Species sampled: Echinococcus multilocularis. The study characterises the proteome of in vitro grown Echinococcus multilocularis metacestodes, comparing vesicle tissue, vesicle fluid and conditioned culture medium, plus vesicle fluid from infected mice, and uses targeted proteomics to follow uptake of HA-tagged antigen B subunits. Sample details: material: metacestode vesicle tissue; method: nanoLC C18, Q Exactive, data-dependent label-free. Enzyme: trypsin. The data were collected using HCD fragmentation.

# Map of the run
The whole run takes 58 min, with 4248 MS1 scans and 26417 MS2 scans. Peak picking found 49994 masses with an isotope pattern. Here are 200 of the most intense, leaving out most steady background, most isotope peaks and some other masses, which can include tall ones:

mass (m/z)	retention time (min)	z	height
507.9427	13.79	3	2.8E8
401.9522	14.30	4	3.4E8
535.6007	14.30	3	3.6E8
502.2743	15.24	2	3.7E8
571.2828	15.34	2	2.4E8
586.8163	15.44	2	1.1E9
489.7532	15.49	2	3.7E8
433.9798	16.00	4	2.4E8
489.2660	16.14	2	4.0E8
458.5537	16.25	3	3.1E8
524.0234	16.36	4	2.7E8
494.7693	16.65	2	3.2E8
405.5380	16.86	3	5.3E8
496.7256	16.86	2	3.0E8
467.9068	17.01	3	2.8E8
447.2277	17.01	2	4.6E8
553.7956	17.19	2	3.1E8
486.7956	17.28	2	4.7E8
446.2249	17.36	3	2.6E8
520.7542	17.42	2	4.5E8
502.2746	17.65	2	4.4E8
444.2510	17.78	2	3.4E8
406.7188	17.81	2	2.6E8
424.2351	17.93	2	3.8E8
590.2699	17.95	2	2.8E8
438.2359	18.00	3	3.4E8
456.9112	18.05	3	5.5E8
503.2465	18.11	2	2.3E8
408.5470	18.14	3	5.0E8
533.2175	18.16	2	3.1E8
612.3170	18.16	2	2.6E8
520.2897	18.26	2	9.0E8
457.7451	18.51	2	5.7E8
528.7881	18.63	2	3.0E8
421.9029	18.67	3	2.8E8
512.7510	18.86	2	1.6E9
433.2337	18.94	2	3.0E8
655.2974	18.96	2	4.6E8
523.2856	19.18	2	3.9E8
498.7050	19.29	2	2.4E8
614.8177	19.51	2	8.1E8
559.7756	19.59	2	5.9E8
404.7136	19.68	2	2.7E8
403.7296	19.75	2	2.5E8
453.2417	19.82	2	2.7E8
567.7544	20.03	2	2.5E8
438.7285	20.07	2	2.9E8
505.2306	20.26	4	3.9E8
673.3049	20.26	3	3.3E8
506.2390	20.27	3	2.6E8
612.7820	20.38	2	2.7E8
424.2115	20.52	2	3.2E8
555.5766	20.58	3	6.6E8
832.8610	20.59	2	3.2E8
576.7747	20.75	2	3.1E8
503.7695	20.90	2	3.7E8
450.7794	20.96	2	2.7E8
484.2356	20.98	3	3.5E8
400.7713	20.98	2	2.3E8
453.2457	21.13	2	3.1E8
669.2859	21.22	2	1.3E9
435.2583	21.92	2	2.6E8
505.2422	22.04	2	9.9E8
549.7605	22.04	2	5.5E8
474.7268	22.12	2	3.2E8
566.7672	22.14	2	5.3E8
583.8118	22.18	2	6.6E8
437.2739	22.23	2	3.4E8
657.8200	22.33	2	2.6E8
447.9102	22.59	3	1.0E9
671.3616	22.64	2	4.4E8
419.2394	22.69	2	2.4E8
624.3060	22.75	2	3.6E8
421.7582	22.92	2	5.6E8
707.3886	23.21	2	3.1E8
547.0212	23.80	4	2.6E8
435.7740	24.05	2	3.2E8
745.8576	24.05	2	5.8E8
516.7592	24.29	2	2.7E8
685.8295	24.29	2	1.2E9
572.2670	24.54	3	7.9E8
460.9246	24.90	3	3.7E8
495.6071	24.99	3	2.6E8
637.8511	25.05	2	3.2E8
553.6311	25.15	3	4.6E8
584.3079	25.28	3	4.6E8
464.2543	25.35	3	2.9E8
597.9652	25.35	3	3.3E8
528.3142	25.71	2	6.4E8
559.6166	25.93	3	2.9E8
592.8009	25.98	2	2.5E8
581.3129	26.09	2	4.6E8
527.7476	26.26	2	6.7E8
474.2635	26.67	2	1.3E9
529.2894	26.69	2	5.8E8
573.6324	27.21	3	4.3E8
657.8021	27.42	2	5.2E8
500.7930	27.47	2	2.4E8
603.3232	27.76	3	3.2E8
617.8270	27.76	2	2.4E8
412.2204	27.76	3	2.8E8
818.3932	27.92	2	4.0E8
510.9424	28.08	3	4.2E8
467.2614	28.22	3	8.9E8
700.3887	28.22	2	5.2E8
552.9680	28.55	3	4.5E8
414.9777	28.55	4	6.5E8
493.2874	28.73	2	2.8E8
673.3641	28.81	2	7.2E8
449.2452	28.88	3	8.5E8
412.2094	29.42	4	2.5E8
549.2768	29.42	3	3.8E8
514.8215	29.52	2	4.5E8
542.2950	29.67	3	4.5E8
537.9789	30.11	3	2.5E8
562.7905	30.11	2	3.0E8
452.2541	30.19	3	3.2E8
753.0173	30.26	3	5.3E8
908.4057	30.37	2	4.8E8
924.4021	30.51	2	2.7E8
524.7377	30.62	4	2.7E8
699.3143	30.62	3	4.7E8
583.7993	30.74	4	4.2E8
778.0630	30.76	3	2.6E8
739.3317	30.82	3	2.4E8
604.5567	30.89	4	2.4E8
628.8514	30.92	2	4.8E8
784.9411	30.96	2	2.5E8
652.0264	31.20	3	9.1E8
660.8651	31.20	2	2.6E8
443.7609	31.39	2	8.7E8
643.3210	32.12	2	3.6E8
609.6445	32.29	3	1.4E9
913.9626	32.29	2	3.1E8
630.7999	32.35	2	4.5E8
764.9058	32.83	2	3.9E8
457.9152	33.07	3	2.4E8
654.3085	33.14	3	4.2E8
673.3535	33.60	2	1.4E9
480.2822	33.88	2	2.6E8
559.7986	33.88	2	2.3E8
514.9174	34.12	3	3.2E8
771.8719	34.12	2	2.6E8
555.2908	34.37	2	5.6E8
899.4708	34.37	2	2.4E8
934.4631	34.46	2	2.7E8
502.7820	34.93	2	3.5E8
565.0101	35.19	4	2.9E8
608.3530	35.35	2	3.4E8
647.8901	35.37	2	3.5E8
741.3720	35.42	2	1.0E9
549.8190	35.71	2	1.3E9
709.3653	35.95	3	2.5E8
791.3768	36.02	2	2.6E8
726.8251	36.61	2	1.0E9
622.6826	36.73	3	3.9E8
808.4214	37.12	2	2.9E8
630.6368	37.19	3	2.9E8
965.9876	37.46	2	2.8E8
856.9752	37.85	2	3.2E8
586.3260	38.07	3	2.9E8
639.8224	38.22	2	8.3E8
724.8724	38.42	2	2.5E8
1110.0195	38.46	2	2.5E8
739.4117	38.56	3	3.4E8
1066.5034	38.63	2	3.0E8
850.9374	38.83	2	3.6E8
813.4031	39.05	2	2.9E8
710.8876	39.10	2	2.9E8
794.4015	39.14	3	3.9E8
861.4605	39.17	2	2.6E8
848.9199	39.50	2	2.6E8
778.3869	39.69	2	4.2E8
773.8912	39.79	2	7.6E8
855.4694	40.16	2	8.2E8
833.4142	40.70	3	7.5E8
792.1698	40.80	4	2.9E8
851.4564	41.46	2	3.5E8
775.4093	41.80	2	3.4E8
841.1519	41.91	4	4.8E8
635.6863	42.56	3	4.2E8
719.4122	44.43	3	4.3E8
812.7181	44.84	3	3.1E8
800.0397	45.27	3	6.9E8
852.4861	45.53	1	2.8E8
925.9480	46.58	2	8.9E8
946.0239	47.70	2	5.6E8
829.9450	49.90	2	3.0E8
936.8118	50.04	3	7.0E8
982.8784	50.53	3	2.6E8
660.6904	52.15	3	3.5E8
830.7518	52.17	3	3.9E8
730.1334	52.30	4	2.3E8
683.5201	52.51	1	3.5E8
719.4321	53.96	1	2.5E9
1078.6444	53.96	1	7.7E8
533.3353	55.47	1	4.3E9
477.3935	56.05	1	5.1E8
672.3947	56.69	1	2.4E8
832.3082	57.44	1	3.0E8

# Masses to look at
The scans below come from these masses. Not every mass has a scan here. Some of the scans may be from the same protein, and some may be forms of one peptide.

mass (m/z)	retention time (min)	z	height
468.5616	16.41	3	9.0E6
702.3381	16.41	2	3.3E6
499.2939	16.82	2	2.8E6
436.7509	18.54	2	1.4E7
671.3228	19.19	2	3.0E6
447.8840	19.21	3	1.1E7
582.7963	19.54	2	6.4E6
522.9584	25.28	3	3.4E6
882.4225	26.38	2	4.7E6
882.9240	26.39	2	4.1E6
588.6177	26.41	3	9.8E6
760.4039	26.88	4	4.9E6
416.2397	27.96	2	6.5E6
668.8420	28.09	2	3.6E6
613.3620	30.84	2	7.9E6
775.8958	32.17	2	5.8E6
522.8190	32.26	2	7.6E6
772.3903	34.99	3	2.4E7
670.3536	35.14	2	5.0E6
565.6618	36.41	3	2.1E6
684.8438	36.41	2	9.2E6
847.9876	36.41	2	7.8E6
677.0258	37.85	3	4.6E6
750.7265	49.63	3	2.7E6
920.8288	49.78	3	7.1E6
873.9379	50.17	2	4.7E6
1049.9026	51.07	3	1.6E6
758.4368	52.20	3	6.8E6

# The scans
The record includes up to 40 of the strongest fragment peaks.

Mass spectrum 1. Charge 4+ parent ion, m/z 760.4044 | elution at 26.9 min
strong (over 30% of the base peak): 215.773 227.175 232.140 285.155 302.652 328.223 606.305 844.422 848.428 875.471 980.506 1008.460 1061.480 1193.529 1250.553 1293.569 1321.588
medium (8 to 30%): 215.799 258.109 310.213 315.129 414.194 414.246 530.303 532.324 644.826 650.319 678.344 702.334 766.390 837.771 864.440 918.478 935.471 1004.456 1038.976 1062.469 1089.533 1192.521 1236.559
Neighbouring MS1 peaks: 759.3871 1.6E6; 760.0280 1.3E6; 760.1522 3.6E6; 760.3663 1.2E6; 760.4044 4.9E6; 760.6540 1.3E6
Match: VGQEIEIRPGLVSQKDESGQVSC[Carbamidomethyl]RPIR via the M+1 peak
Assignment confidence: 60%
Runners-up: n/a
From: protein-synthesizing GTPase (EmuJ_000490900, A0A068XYW2), if the peptide is right
Interpreted peaks: b16^2 875.471 | b3 285.155 | y22^3 837.771 | y11^2 644.826 | y24^3 918.478 | y12^2 702.334 | b4 414.194 | y13^2 766.390

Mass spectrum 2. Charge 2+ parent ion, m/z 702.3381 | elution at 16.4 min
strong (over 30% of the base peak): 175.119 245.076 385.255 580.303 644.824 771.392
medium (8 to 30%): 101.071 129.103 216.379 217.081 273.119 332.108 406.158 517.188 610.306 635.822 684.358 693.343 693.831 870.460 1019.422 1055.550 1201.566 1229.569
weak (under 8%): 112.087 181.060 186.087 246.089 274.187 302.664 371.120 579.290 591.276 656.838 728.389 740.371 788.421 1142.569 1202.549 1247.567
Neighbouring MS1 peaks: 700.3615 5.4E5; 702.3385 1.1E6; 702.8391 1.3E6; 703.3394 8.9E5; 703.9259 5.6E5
Match: DESGQVSC[Carbamidomethyl]RPIR
Assignment confidence: 99%
Runners-up: n/a
From: protein-synthesizing GTPase (EmuJ_000490900, A0A068XYW2)
Interpreted peaks: y11^2 644.824 | y1 175.119 | y10^2 580.303 | y6-17 771.392 | y3 385.255 | b2 245.076 | y7-17 870.460 | a2 217.081 | p-17^2 693.831 | internal-SGQ 273.119 | y5-17 684.358 | b5 517.188 | y11-18^2 635.822 | b3 332.108 | b9 1019.422 | y9-17 1055.550 | imm Q 101.071 | y10-17 1142.569 | y6 788.421 | b4-18 371.120 | imm R-17 112.087 | internal-GQ 186.087

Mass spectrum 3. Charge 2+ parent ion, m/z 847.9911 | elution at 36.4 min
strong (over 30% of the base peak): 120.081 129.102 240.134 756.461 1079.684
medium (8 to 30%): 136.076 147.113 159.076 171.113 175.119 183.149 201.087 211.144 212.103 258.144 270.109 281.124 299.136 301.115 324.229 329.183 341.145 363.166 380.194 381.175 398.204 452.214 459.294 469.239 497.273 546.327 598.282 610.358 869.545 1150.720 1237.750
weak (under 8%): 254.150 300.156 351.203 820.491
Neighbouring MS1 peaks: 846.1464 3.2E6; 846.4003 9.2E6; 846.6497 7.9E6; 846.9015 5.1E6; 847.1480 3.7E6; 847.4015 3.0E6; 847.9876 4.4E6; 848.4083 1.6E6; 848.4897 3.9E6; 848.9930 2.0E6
Match: GTVAESAPIIPISAQLK
Assignment confidence: 99%
Runners-up: n/a
From: protein-synthesizing GTPase (EmuJ_000490900, A0A068XYW2)
Interpreted peaks: y7 756.461 | y10 1079.684 | b3-18 240.134 | y1-18 129.102 | y5 546.327 | internal-PISAQ 497.273 | internal-PI 211.144 | y8 869.545 | internal-PISAQL 610.358 | internal-AE 201.087 | b3 258.144 | y12 1237.750 | internal-PI-28 183.149 | b7-18 598.282 | internal-VA 171.113 | y1 147.113 | b4 329.183 | internal-PII 324.229 | y11 1150.720 | b2 159.076 | y4 459.294 | internal-VAE 300.156

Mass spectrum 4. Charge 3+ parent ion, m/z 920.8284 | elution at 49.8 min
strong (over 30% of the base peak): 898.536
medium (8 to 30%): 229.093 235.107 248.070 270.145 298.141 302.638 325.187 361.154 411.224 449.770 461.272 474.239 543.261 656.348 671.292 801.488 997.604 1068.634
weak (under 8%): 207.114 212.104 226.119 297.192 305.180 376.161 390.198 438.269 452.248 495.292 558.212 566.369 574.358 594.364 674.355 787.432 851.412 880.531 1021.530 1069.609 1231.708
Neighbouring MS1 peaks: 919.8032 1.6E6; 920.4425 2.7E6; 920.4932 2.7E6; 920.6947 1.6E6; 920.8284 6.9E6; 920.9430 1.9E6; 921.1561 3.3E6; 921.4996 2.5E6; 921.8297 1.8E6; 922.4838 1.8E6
Match: SC[Carbamidomethyl]ILSLLAEQNDLAYAVPGGLIGVGTK via the M+1 peak
Assignment confidence: 98%
Runners-up: n/a
From: protein-synthesizing GTPase (EmuJ_000490900, A0A068XYW2)
Interpreted peaks: y10 898.536 | y5 461.272 | b2 248.070 | b3 361.154 | internal-AVPG 325.187 | y10^2 449.770 | b5-18 543.261 | y11 997.604 | b6-18 656.348 | internal-AY 235.107 | y9 801.488 | y12 1068.634 | b4 474.239 | internal-PGGLIG 495.292 | y3 305.180 | y6 574.358 | b6 674.355 | internal-PGGLI 438.269 | internal-AY-28 207.114 | y13 1231.708 | b7 787.432 | y10-18 880.531 | internal-PGG 212.104

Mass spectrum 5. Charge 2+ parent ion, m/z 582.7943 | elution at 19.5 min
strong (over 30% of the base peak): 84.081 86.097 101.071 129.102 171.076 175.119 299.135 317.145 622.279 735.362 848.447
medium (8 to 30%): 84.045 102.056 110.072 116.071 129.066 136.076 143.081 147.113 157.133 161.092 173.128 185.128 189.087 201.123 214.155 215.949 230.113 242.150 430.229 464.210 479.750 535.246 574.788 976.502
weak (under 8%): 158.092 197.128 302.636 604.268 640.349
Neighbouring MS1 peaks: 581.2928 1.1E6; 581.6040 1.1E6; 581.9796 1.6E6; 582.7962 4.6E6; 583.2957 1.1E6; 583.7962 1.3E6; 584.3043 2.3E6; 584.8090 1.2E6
Match: STQLLSASSDR
Assignment confidence: 99%
Runners-up: n/a
From: Nicalin (EmuJ_000825400, A0A068YE75)
Interpreted peaks: y6 622.279 | imm L/I 86.097 | y7 735.362 | imm Q 101.071 | y1 175.119 | y8 848.447 | b2-18 171.076 | b3-18 299.135 | b3 317.145 | y5 535.246 | imm Q-17 84.045 | y4 464.210 | b4 430.229 | b2 189.087 | a2 161.092 | y9-18^2 479.750 | internal-QL 242.150 | y9 976.502 | internal-QL-28 214.155 | internal-LS-28 173.128 | internal-TQ 230.113 | internal-LS 201.123 | y1-17 158.092 | y6-18 604.268 | y6-18^2 302.636

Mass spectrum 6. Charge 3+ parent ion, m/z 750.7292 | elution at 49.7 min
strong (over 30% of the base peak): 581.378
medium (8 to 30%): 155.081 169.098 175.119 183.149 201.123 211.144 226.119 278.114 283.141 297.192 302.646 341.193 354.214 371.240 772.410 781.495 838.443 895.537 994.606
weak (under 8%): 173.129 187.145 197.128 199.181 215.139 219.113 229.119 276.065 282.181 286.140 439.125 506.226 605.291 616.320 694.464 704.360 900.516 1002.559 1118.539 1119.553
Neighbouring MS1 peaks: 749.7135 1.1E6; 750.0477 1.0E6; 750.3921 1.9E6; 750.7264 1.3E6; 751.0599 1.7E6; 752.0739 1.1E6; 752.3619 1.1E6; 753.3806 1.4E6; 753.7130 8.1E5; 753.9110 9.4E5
Match: YNIDVVC[Carbamidomethyl]DYIVNSIPIPVR via the M+1 peak
Assignment confidence: 99%
Runners-up: n/a
From: protein-synthesizing GTPase (EmuJ_000490900, A0A068XYW2)
Interpreted peaks: y5 581.378 | y1 175.119 | y3 371.240 | b2 278.114 | y3-17 354.214 | internal-IP-28 183.149 | y8 895.537 | y9 994.606 | internal-SI 201.123 | internal-IP 211.144 | y7 781.495 | b5 605.291 | y6 694.464 | internal-ID 229.119 | internal-PV 197.128 | b4 506.226 | internal-SI-28 173.129 | b6 704.360 | internal-C[Carbamidomethyl]D 276.065

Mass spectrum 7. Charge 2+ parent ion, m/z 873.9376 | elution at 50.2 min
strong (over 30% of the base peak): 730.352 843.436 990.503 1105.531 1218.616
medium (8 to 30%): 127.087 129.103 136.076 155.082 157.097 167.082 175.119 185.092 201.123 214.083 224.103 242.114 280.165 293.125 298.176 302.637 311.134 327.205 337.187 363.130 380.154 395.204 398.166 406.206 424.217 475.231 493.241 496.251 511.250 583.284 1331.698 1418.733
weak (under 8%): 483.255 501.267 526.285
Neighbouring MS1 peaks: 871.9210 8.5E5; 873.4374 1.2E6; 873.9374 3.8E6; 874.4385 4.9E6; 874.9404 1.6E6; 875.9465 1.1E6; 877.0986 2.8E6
Match: SSGPSLLDFIFSTGYR
Assignment confidence: 99%
Runners-up: n/a
From: Nicalin (EmuJ_000825400, A0A068YE75)
Interpreted peaks: y9 1105.531 | y10 1218.616 | y8 990.503 | y6 730.352 | y7 843.436 | y5 583.284 | y1 175.119 | y11 1331.698 | internal-SGP-18 224.103 | internal-SGP 242.114 | internal-PS 185.092 | b6-18 511.250 | internal-GP 155.082 | internal-PS-18 167.082 | internal-PSL-18 280.165 | imm Y 136.076 | y4 496.251 | internal-SL 201.123 | y3 395.204 | b4-18 311.134 | internal-PSL 298.176 | y12 1418.733 | b5-18 398.166 | internal-PS-28 157.097 | b3-18 214.083 | internal-GP-28 127.087 | internal-PSLLD 526.285

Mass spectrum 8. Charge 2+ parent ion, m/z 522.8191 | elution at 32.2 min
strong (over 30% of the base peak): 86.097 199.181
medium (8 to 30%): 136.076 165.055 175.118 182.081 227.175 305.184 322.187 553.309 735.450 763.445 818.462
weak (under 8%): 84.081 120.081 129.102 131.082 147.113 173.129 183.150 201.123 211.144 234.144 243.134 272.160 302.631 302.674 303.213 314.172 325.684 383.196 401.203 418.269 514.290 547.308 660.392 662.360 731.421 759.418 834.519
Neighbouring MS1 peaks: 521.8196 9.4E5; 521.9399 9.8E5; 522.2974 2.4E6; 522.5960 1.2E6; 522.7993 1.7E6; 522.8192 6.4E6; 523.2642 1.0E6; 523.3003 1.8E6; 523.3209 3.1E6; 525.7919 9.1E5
Match: LLSALELASK
Assignment confidence: 99%
Runners-up: n/a
From: Nicalin (EmuJ_000825400, A0A068YE75)
Interpreted peaks: imm L/I 86.097 | a2 199.181 | y8 818.462 | b2 227.175 | y6-17^2 322.187 | y3 305.184 | internal-SALE 401.203 | y4 418.269 | y1-18 129.102 | y6 660.392 | imm K-17 84.081 | y2 234.144 | internal-LE 243.134 | y5 547.308 | y7 731.421 | internal-LSA 272.160 | y1 147.113 | internal-LS-28 173.129 | internal-ALE 314.172 | internal-LS 201.123

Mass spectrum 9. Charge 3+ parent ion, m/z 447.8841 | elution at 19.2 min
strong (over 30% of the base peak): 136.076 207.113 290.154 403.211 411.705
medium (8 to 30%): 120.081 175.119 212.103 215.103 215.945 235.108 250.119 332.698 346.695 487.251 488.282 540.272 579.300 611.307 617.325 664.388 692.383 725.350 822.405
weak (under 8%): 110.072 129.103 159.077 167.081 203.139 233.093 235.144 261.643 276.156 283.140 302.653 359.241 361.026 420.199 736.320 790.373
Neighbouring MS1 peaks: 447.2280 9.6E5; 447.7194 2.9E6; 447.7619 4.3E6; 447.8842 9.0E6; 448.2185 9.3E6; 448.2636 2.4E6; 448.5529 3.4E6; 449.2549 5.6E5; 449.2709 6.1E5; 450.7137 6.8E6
Match: AYVDAPNAHPMR
Assignment confidence: 99%
Runners-up: n/a
From: Nicalin (EmuJ_000825400, A0A068YE75)
Interpreted peaks: imm Y 136.076 | a2 207.113 | y7^2 411.705 | y3 403.211 | y1 175.119 | y7 822.405 | b2 235.108 | y6 725.350 | internal-VD 215.103 | y4 540.272 | y5 611.307 | internal-PN 212.103 | internal-APN 283.140 | imm H 110.072 | internal-PNAH 420.199

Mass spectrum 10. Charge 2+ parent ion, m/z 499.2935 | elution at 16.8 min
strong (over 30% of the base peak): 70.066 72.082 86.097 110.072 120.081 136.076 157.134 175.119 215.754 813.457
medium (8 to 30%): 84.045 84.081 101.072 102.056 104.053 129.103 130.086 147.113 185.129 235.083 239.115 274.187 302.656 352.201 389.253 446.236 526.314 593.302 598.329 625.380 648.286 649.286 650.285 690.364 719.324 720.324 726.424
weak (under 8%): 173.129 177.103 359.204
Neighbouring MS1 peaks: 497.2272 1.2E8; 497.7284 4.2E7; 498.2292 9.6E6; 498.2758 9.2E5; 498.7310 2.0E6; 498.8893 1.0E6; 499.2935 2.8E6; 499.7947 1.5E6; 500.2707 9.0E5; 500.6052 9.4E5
Match: AISTVHTIR
Assignment confidence: 99%
Runners-up: n/a
From: protein-synthesizing GTPase (EmuJ_000490900, A0A068XYW2)
Interpreted peaks: a2 157.134 | imm L/I 86.097 | imm H 110.072 | y7 813.457 | imm V 72.082 | y1 175.119 | b2 185.129 | y4 526.314 | y5 625.380 | y6 726.424 | y3 389.253 | internal-HT 239.115 | internal-HTI 352.201

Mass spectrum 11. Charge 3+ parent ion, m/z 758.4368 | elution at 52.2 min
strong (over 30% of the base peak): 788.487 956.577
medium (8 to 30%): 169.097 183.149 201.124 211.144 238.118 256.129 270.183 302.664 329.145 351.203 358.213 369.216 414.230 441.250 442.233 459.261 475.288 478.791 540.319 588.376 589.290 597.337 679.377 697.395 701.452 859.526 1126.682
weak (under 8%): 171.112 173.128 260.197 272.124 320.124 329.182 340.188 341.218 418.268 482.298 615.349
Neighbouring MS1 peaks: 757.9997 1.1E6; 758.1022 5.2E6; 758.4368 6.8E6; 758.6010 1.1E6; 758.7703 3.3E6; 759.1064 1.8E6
Match: GDVGLFPIFTVGLPASIIGSAIK via the M+1 peak
Assignment confidence: 99%
Runners-up: n/a
From: Mitochondrial carrier 2 (EmuJ_000505100, A0A068Y6G6)
Interpreted peaks: y10 956.577 | y8 788.487 | y5 475.288 | y6 588.376 | y12 1126.682 | internal-PI-28 183.149 | internal-PI 211.144 | y10^2 478.791 | internal-PA 169.097 | internal-LFP 358.213 | y9 859.526 | b5 442.233 | b4 329.145 | internal-PAS 256.129 | internal-PIFT 459.261 | internal-PAS-18 238.118 | internal-LPAS 369.216 | b6 589.290 | y7 701.452 | y4-17^2 201.124 | internal-VGL 270.183 | b3 272.124 | internal-PIFTVG 615.349 | internal-PASII 482.298 | y4 418.268 | y2 260.197 | internal-GL 171.112 | internal-IGSA 329.182

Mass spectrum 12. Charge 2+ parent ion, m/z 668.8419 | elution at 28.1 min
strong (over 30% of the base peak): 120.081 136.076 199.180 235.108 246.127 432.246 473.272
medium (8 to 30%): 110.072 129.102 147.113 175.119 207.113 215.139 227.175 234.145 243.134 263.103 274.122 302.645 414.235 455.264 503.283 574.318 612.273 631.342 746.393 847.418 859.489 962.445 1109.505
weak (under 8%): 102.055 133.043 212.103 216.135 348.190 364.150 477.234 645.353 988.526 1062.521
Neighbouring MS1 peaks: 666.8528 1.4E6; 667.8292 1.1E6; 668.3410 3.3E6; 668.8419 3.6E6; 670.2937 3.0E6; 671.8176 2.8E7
Match: LIFDTDGAAPTSK via the M+1 peak
Assignment confidence: 99%
Runners-up: n/a
From: Nicalin (EmuJ_000825400, A0A068YE75)
Interpreted peaks: a2 199.180 | y4 432.246 | internal-FD-28 235.108 | imm F 120.081 | b2 227.175 | y11 1109.505 | y7 631.342 | y5 503.283 | y9 847.418 | y1-18 129.102 | y10 962.445 | y2 234.145 | y4-18 414.235 | internal-FD 263.103 | y6 574.318 | y1 147.113 | internal-IFDT 477.234 | y2-18 216.135 | internal-FDT 364.150

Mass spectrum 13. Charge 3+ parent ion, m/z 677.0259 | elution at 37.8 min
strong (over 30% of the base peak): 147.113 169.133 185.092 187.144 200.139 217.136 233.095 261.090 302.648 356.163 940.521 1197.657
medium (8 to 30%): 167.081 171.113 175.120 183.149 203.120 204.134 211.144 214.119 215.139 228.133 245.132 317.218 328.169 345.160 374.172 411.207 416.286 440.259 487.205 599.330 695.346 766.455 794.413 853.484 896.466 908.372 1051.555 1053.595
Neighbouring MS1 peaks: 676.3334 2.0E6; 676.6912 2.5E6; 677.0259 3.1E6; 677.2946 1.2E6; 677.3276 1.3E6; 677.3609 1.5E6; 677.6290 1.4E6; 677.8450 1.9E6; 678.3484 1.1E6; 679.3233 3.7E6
Match: EMLMVNIGSLSSGGHVVAVK via the M+1 peak
Assignment confidence: 98%
Runners-up: n/a
From: protein-synthesizing GTPase (EmuJ_000490900, A0A068XYW2)
Interpreted peaks: b2 261.090 | b3-18 356.163 | a2 233.095 | y13 1197.657 | y10 940.521 | internal-NI-28 200.139 | y1 147.113 | internal-ML-28 217.136 | internal-VN 214.119 | y9 853.484 | b3 374.172 | internal-NI 228.133 | internal-ML 245.132 | internal-MVN 345.160 | y8 766.455 | y4 416.286 | internal-IG 171.113 | y11 1053.595 | b4-18 487.205 | y3 317.218 | y13^2 599.330

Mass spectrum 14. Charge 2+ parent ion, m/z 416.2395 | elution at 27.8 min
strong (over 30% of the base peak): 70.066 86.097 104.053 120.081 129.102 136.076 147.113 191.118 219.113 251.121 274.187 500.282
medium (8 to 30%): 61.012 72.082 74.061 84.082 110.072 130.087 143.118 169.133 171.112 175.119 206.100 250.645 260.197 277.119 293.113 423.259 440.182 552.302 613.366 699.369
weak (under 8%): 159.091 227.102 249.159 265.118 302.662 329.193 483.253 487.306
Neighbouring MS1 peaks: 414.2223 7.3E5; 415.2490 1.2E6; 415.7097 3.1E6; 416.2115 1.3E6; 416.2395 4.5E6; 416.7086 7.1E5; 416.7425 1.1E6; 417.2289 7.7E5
Match: AFLPEVR
Assignment confidence: 98%
Runners-up: n/a
From: Nicalin (EmuJ_000825400, A0A068YE75)
Interpreted peaks: imm L/I 86.097 | imm F 120.081 | a2 191.118 | y4 500.282 | b2 219.113 | imm P 70.066 | y2 274.187 | imm V 72.082 | y4^2 250.645 | y1 175.119 | y5 613.366 | y4-17 483.253 | internal-PE 227.102

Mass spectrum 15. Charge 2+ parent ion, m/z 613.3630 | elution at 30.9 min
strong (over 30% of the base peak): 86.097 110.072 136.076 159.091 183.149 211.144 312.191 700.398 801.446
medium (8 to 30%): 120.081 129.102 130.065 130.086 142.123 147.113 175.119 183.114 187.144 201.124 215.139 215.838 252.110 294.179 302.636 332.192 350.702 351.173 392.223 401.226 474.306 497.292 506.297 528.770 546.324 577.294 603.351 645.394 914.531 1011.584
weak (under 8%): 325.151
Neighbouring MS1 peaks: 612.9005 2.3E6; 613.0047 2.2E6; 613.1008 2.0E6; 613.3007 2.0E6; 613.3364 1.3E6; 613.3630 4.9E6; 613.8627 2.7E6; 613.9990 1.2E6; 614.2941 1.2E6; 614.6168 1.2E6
Match: LTPLTPEVISR
Assignment confidence: 99%
Runners-up: n/a
From: protein-synthesizing GTPase (EmuJ_000490900, A0A068XYW2)
Interpreted peaks: y6 700.398 | imm L/I 86.097 | internal-PL-28 183.149 | y7 801.446 | internal-PL 211.144 | b3 312.191 | y1 175.119 | y9 1011.584 | y8 914.531 | b2 215.139 | a2 187.144 | internal-IS 201.124 | y9-18^2 497.292 | y7-18^2 392.223 | y6^2 350.702 | y4 474.306 | internal-IS-18 183.114 | y9^2 506.297 | y7^2 401.226 | y5 603.351 | b3-18 294.179

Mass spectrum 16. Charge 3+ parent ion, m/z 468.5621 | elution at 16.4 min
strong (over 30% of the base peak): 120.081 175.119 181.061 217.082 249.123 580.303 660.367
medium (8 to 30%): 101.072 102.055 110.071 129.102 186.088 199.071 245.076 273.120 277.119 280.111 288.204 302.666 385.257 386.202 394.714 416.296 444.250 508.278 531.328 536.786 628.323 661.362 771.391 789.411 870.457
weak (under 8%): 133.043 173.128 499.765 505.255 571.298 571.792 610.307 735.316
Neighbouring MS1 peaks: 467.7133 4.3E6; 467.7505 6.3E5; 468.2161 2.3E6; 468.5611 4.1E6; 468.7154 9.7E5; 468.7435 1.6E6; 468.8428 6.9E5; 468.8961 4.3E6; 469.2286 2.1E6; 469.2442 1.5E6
The same neutral mass as scan 2, at another charge and at about the same time. Recurring here: scan 2's b2, y1, y3 and y10^2.
Match: DESGQVSC[Carbamidomethyl]RPIR
Assignment confidence: 99%
Runners-up: n/a
From: protein-synthesizing GTPase (EmuJ_000490900, A0A068XYW2)
Interpreted peaks: y10^2 580.303 | a2 217.082 | y1 175.119 | y9^2 536.786 | b2 245.076 | y6^2 394.714 | y6-17 771.391 | y2 288.204 | imm E 102.055 | y7^2 444.250 | internal-SGQ 273.120 | y3 385.257 | internal-GQ 186.088 | imm Q 101.072 | y8^2 508.278 | y6-17^2 386.202 | y7-17 870.457 | y8-17^2 499.765 | imm C(cam) 133.043 | y10-17^2 571.792 | y10-18^2 571.298

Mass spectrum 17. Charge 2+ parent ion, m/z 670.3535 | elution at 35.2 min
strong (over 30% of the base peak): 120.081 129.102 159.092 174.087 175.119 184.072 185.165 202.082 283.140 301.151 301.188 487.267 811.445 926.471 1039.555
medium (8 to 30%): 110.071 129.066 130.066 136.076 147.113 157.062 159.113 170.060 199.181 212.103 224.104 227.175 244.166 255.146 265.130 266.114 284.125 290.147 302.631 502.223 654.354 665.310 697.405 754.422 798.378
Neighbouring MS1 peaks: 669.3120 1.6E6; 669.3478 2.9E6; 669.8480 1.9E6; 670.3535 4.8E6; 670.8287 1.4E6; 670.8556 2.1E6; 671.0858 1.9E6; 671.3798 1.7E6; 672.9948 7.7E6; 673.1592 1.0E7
Match: NSVLDGGPLWGPK
Assignment confidence: 99%
Runners-up: n/a
From: Nicalin (EmuJ_000825400, A0A068YE75)
Interpreted peaks: y9 926.471 | b3 301.151 | y10 1039.555 | b2 202.082 | b3-18 283.140 | y1-18 129.102 | y8 811.445 | imm W 159.092 | y3 301.188 | y4 487.267 | b2-18 184.072 | a2 174.087 | y6 697.405 | y1 147.113 | b3-17 284.125 | y7 754.422 | internal-GGP 212.103 | y2 244.166

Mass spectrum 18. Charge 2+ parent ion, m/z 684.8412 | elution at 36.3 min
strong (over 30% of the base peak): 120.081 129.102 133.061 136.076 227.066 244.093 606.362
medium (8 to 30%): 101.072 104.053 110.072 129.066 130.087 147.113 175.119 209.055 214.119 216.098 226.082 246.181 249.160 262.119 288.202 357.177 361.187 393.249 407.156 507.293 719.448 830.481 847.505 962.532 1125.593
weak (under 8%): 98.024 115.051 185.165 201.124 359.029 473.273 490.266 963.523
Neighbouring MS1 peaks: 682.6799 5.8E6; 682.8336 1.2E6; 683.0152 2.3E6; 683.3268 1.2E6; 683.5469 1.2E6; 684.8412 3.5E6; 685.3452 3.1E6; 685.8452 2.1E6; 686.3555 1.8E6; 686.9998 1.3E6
Match: DQYDQIVNFVK
Assignment confidence: 99%
Runners-up: n/a
From: protein-synthesizing GTPase (EmuJ_000490900, A0A068XYW2)
Interpreted peaks: b2 244.093 | imm Y 136.076 | imm F 120.081 | y5 606.362 | y1-18 129.102 | b2-17 227.066 | y1 147.113 | y4 507.293 | b3 407.156 | internal-VNF 361.187 | y8 962.532 | y9 1125.593 | y1-17 130.087 | y2 246.181 | b2-18 226.082 | y3 393.249 | imm Q 101.072 | y6 719.448 | y7-17 830.481 | internal-NF 262.119 | internal-VN 214.119 | a2 216.098 | internal-DQI 357.177 | y7 847.505 | y4-17 490.266

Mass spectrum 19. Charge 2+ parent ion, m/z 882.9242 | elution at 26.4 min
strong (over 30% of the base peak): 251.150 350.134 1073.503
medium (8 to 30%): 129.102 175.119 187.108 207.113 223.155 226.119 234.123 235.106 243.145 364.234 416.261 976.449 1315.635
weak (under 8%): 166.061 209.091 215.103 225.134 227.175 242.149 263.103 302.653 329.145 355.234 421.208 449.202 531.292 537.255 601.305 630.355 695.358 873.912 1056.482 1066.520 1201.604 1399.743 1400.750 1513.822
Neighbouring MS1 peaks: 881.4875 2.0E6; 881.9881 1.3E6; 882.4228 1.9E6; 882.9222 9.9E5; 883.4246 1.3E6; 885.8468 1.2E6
Match: SFDVNKPGC[Carbamidomethyl]EVDQLR via the M+1 peak
Assignment confidence: 99%
Runners-up: n/a
From: protein-synthesizing GTPase (EmuJ_000490900, A0A068XYW2)
Interpreted peaks: y9 1073.503 | b3 350.134 | y3 416.261 | internal-NK 243.145 | a2 207.113 | b2 235.106 | y1 175.119 | y8 976.449 | internal-DV-28 187.108 | y11 1315.635 | a4 421.208 | y10 1201.604 | b4 449.202 | internal-DV 215.103 | y10^2 601.305 | y5 630.355 | y9^2 537.255 | y4 531.292 | internal-QL 242.149 | p-17^2 873.912 | y9-17 1056.482 | internal-FD 263.103 | internal-DVN 329.145

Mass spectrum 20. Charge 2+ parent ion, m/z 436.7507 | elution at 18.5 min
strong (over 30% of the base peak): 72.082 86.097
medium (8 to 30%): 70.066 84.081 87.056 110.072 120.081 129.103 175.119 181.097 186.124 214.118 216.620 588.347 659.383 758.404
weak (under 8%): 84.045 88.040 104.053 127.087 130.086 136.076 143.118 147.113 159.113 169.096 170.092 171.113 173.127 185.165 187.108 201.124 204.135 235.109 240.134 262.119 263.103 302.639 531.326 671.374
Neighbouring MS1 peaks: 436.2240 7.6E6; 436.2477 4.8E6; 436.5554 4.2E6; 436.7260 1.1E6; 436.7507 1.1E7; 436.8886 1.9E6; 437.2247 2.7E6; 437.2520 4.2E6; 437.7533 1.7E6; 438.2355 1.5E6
Match: GGVAGGSVLR
Assignment confidence: 90%
Runners-up: n/a
From: protein-synthesizing GTPase (EmuJ_000490900, A0A068XYW2)
Interpreted peaks: imm V 72.082 | imm L/I 86.097 | y6 588.347 | y7 659.383 | b3 214.118 | y1 175.119 | a3 186.124 | a2 87.056 | internal-SV-18 169.096 | internal-SV 187.108 | y5 531.326 | internal-VA-28 143.118 | internal-SV-28 159.113 | internal-VA 171.113

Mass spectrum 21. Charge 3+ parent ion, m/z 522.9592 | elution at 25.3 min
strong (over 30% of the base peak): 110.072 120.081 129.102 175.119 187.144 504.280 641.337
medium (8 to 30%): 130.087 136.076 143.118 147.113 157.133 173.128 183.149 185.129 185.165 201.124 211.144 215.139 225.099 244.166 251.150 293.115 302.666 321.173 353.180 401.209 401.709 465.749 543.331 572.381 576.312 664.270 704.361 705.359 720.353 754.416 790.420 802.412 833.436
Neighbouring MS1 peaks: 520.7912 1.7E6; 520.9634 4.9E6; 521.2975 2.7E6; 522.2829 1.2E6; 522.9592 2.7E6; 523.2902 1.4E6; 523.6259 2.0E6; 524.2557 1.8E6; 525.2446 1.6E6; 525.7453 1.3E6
Match: KTLEGNGLIHSLER
Assignment confidence: 90%
Runners-up: n/a
From: Nicalin (EmuJ_000825400, A0A068YE75)
Interpreted peaks: imm H 110.072 | y5 641.337 | y1 175.119 | y4 504.280 | y6 754.416 | y5^2 321.173

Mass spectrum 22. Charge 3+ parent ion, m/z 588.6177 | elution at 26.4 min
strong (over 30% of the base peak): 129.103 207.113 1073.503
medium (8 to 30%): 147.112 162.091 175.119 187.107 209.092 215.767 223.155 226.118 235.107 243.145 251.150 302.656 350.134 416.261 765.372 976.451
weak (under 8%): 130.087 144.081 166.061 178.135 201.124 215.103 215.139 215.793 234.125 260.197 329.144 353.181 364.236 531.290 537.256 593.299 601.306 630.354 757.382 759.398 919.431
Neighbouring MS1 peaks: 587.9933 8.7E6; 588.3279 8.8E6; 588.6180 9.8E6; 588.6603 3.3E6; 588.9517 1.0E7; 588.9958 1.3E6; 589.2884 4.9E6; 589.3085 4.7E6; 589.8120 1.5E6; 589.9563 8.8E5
Match: SFDVNKPGC[Carbamidomethyl]EVDQLR
Assignment confidence: 99%
Runners-up: n/a
From: protein-synthesizing GTPase (EmuJ_000490900, A0A068XYW2)
Interpreted peaks: a2 207.113 | y9 1073.503 | internal-DV-28 187.107 | y3 416.261 | internal-NK 243.145 | b2 235.107 | b3 350.134 | y8 976.451 | y1 175.119 | y13^2 765.372 | y10^2 601.306 | internal-DV 215.103 | y9^2 537.256 | y5 630.354 | y4 531.290 | y6 759.398 | internal-DVN 329.144 | y7 919.431

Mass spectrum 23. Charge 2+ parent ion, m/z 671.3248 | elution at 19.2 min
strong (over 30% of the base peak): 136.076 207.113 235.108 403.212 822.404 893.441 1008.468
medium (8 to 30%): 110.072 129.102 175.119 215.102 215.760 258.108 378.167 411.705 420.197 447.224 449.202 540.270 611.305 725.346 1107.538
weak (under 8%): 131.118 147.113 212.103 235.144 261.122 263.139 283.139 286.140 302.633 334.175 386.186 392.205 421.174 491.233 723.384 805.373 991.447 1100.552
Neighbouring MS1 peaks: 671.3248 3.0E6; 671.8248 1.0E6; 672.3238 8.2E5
The same neutral mass as scan 9, in a different charge state and at about the same time. Shared peaks include scan 9's b2, y1, y3, y4, y5, y6, y7 and y7^2.
Match: AYVDAPNAHPMR
Assignment confidence: 99%
Runners-up: n/a
From: Nicalin (EmuJ_000825400, A0A068YE75)
Interpreted peaks: a2 207.113 | y7 822.404 | b2 235.108 | imm Y 136.076 | y9 1008.468 | y3 403.212 | y8 893.441 | y1 175.119 | y10 1107.538 | y4 540.270 | y7^2 411.705 | internal-VD 215.102 | imm H 110.072 | b4 449.202 | y5 611.305 | y8^2 447.224 | internal-YVD 378.167 | y6 725.346 | internal-PNAH 420.197 | internal-VDA 286.140 | internal-APN 283.139 | internal-PN 212.103 | internal-YV-28 235.144 | b3 334.175 | y7-17 805.373 | y3-17 386.186 | internal-YV 263.139 | y9-17 991.447

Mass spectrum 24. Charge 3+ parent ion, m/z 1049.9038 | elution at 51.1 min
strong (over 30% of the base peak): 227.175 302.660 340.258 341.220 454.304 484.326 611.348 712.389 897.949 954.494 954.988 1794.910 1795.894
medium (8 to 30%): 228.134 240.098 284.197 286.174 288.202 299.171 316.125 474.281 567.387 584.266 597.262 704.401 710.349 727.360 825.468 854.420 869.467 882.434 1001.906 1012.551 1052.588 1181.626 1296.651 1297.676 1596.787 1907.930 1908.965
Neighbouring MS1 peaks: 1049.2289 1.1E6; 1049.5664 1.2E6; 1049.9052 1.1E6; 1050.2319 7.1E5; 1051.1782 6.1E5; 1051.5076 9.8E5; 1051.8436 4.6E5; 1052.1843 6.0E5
Match: TAISNNAGGILIILPTGGWDENLLTHWLR via the M+2 peak
Assignment confidence: 90%
Runners-up: n/a
From: Nicalin (EmuJ_000825400, A0A068YE75)
Interpreted peaks: y15^2 897.949 | internal-IL 227.175 | y15 1794.910 | y16^2+i 954.988 | internal-NLL 341.220 | internal-ILI 340.258 | y5 712.389 | y16^2 954.494 | y4 611.348 | y6 825.468 | internal-NL 228.134 | b3 286.174 | y3 474.281 | y9 1181.626 | y10 1296.651 | b11 1012.551 | b10-17 882.434 | y8 1052.588 | internal-GIL 284.197 | internal-AGGI 299.171 | y2 288.202 | y13 1596.787 | internal-SNN 316.125 | b6-17 584.266

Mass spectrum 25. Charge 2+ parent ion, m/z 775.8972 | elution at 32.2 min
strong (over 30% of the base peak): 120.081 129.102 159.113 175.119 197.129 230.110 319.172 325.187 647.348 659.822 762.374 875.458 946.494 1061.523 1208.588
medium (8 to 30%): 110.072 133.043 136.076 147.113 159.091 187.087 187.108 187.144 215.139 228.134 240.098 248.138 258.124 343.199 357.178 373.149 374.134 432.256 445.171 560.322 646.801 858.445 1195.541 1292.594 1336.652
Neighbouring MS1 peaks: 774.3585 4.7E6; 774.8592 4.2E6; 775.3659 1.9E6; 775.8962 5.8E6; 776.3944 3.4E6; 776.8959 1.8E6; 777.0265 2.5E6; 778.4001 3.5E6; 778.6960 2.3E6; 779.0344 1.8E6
Match: LTQFDALDSQIGSR
Assignment confidence: 99%
Runners-up: n/a
From: Nicalin (EmuJ_000825400, A0A068YE75)
Interpreted peaks: y7 762.374 | y6 647.348 | y10 1061.523 | y9 946.494 | y11 1208.588 | y8 875.458 | y3 319.172 | b3-18 325.187 | b2-18 197.129 | y1 175.119 | imm F 120.081 | y12-18^2 659.822 | a2 187.144 | y4 432.256 | b2 215.139 | b3 343.199 | y12 1336.652

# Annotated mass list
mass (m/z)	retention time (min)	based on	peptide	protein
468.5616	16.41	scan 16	DESGQVSC[Carbamidomethyl]RPIR	protein-synthesizing GTPase (A0A068XYW2)
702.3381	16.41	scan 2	DESGQVSC[Carbamidomethyl]RPIR	protein-synthesizing GTPase (A0A068XYW2)
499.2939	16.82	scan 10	AISTVHTIR	protein-synthesizing GTPase (A0A068XYW2)
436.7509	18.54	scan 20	GGVAGGSVLR	protein-synthesizing GTPase (A0A068XYW2)
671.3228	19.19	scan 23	AYVDAPNAHPMR	Nicalin (A0A068YE75)
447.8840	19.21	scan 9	AYVDAPNAHPMR	Nicalin (A0A068YE75)
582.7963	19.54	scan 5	STQLLSASSDR	Nicalin (A0A068YE75)
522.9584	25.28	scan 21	KTLEGNGLIHSLER	Nicalin (A0A068YE75)
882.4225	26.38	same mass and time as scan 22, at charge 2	SFDVNKPGC[Carbamidomethyl]EVDQLR	protein-synthesizing GTPase (A0A068XYW2)
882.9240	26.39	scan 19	SFDVNKPGC[Carbamidomethyl]EVDQLR via the M+1 peak	protein-synthesizing GTPase (A0A068XYW2)
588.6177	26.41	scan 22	SFDVNKPGC[Carbamidomethyl]EVDQLR	protein-synthesizing GTPase (A0A068XYW2)
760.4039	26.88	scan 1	VGQEIEIRPGLVSQKDESGQVSC[Carbamidomethyl]RPIR via the M+1 peak (uncertain)	protein-synthesizing GTPase (A0A068XYW2), if the peptide is right
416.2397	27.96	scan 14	AFLPEVR	Nicalin (A0A068YE75)
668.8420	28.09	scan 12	LIFDTDGAAPTSK via the M+1 peak	Nicalin (A0A068YE75)
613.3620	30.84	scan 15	LTPLTPEVISR	protein-synthesizing GTPase (A0A068XYW2)
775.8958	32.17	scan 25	LTQFDALDSQIGSR	Nicalin (A0A068YE75)
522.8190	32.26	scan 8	LLSALELASK	Nicalin (A0A068YE75)
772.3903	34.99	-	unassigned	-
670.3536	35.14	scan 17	NSVLDGGPLWGPK	Nicalin (A0A068YE75)
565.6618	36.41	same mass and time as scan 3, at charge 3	GTVAESAPIIPISAQLK	protein-synthesizing GTPase (A0A068XYW2)
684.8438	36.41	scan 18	DQYDQIVNFVK	protein-synthesizing GTPase (A0A068XYW2)
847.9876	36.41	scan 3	GTVAESAPIIPISAQLK	protein-synthesizing GTPase (A0A068XYW2)
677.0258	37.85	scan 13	EMLMVNIGSLSSGGHVVAVK via the M+1 peak	protein-synthesizing GTPase (A0A068XYW2)
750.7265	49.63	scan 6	YNIDVVC[Carbamidomethyl]DYIVNSIPIPVR via the M+1 peak	protein-synthesizing GTPase (A0A068XYW2)
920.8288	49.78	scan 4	SC[Carbamidomethyl]ILSLLAEQNDLAYAVPGGLIGVGTK via the M+1 peak	protein-synthesizing GTPase (A0A068XYW2)
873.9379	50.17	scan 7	SSGPSLLDFIFSTGYR	Nicalin (A0A068YE75)
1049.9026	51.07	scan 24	TAISNNAGGILIILPTGGWDENLLTHWLR via the M+2 peak	Nicalin (A0A068YE75)
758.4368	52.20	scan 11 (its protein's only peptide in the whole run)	GDVGLFPIFTVGLPASIIGSAIK via the M+1 peak	Mitochondrial carrier 2 (A0A068Y6G6) (rests on one peptide)

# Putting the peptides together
- Scans 2, 3, 4, 6, 10, 13, 15, 16, 18, 19, 20 and 22: 10 peptides of protein-synthesizing GTPase (EmuJ_000490900, A0A068XYW2). These scans cover residues 20-30, 52-60, 194-240, 253-277, 297-335 and 395-414 of its 462 residues. Scan 1 may belong here too.
- Scans 5, 7, 8, 9, 12, 14, 17, 21, 23, 24 and 25: 10 peptides of Nicalin (EmuJ_000825400, A0A068YE75). These scans cover residues 48-61, 96-124, 164-191, 333-342, 399-411, 440-452, 480-490, 494-507 and 511-517 of its 630 residues.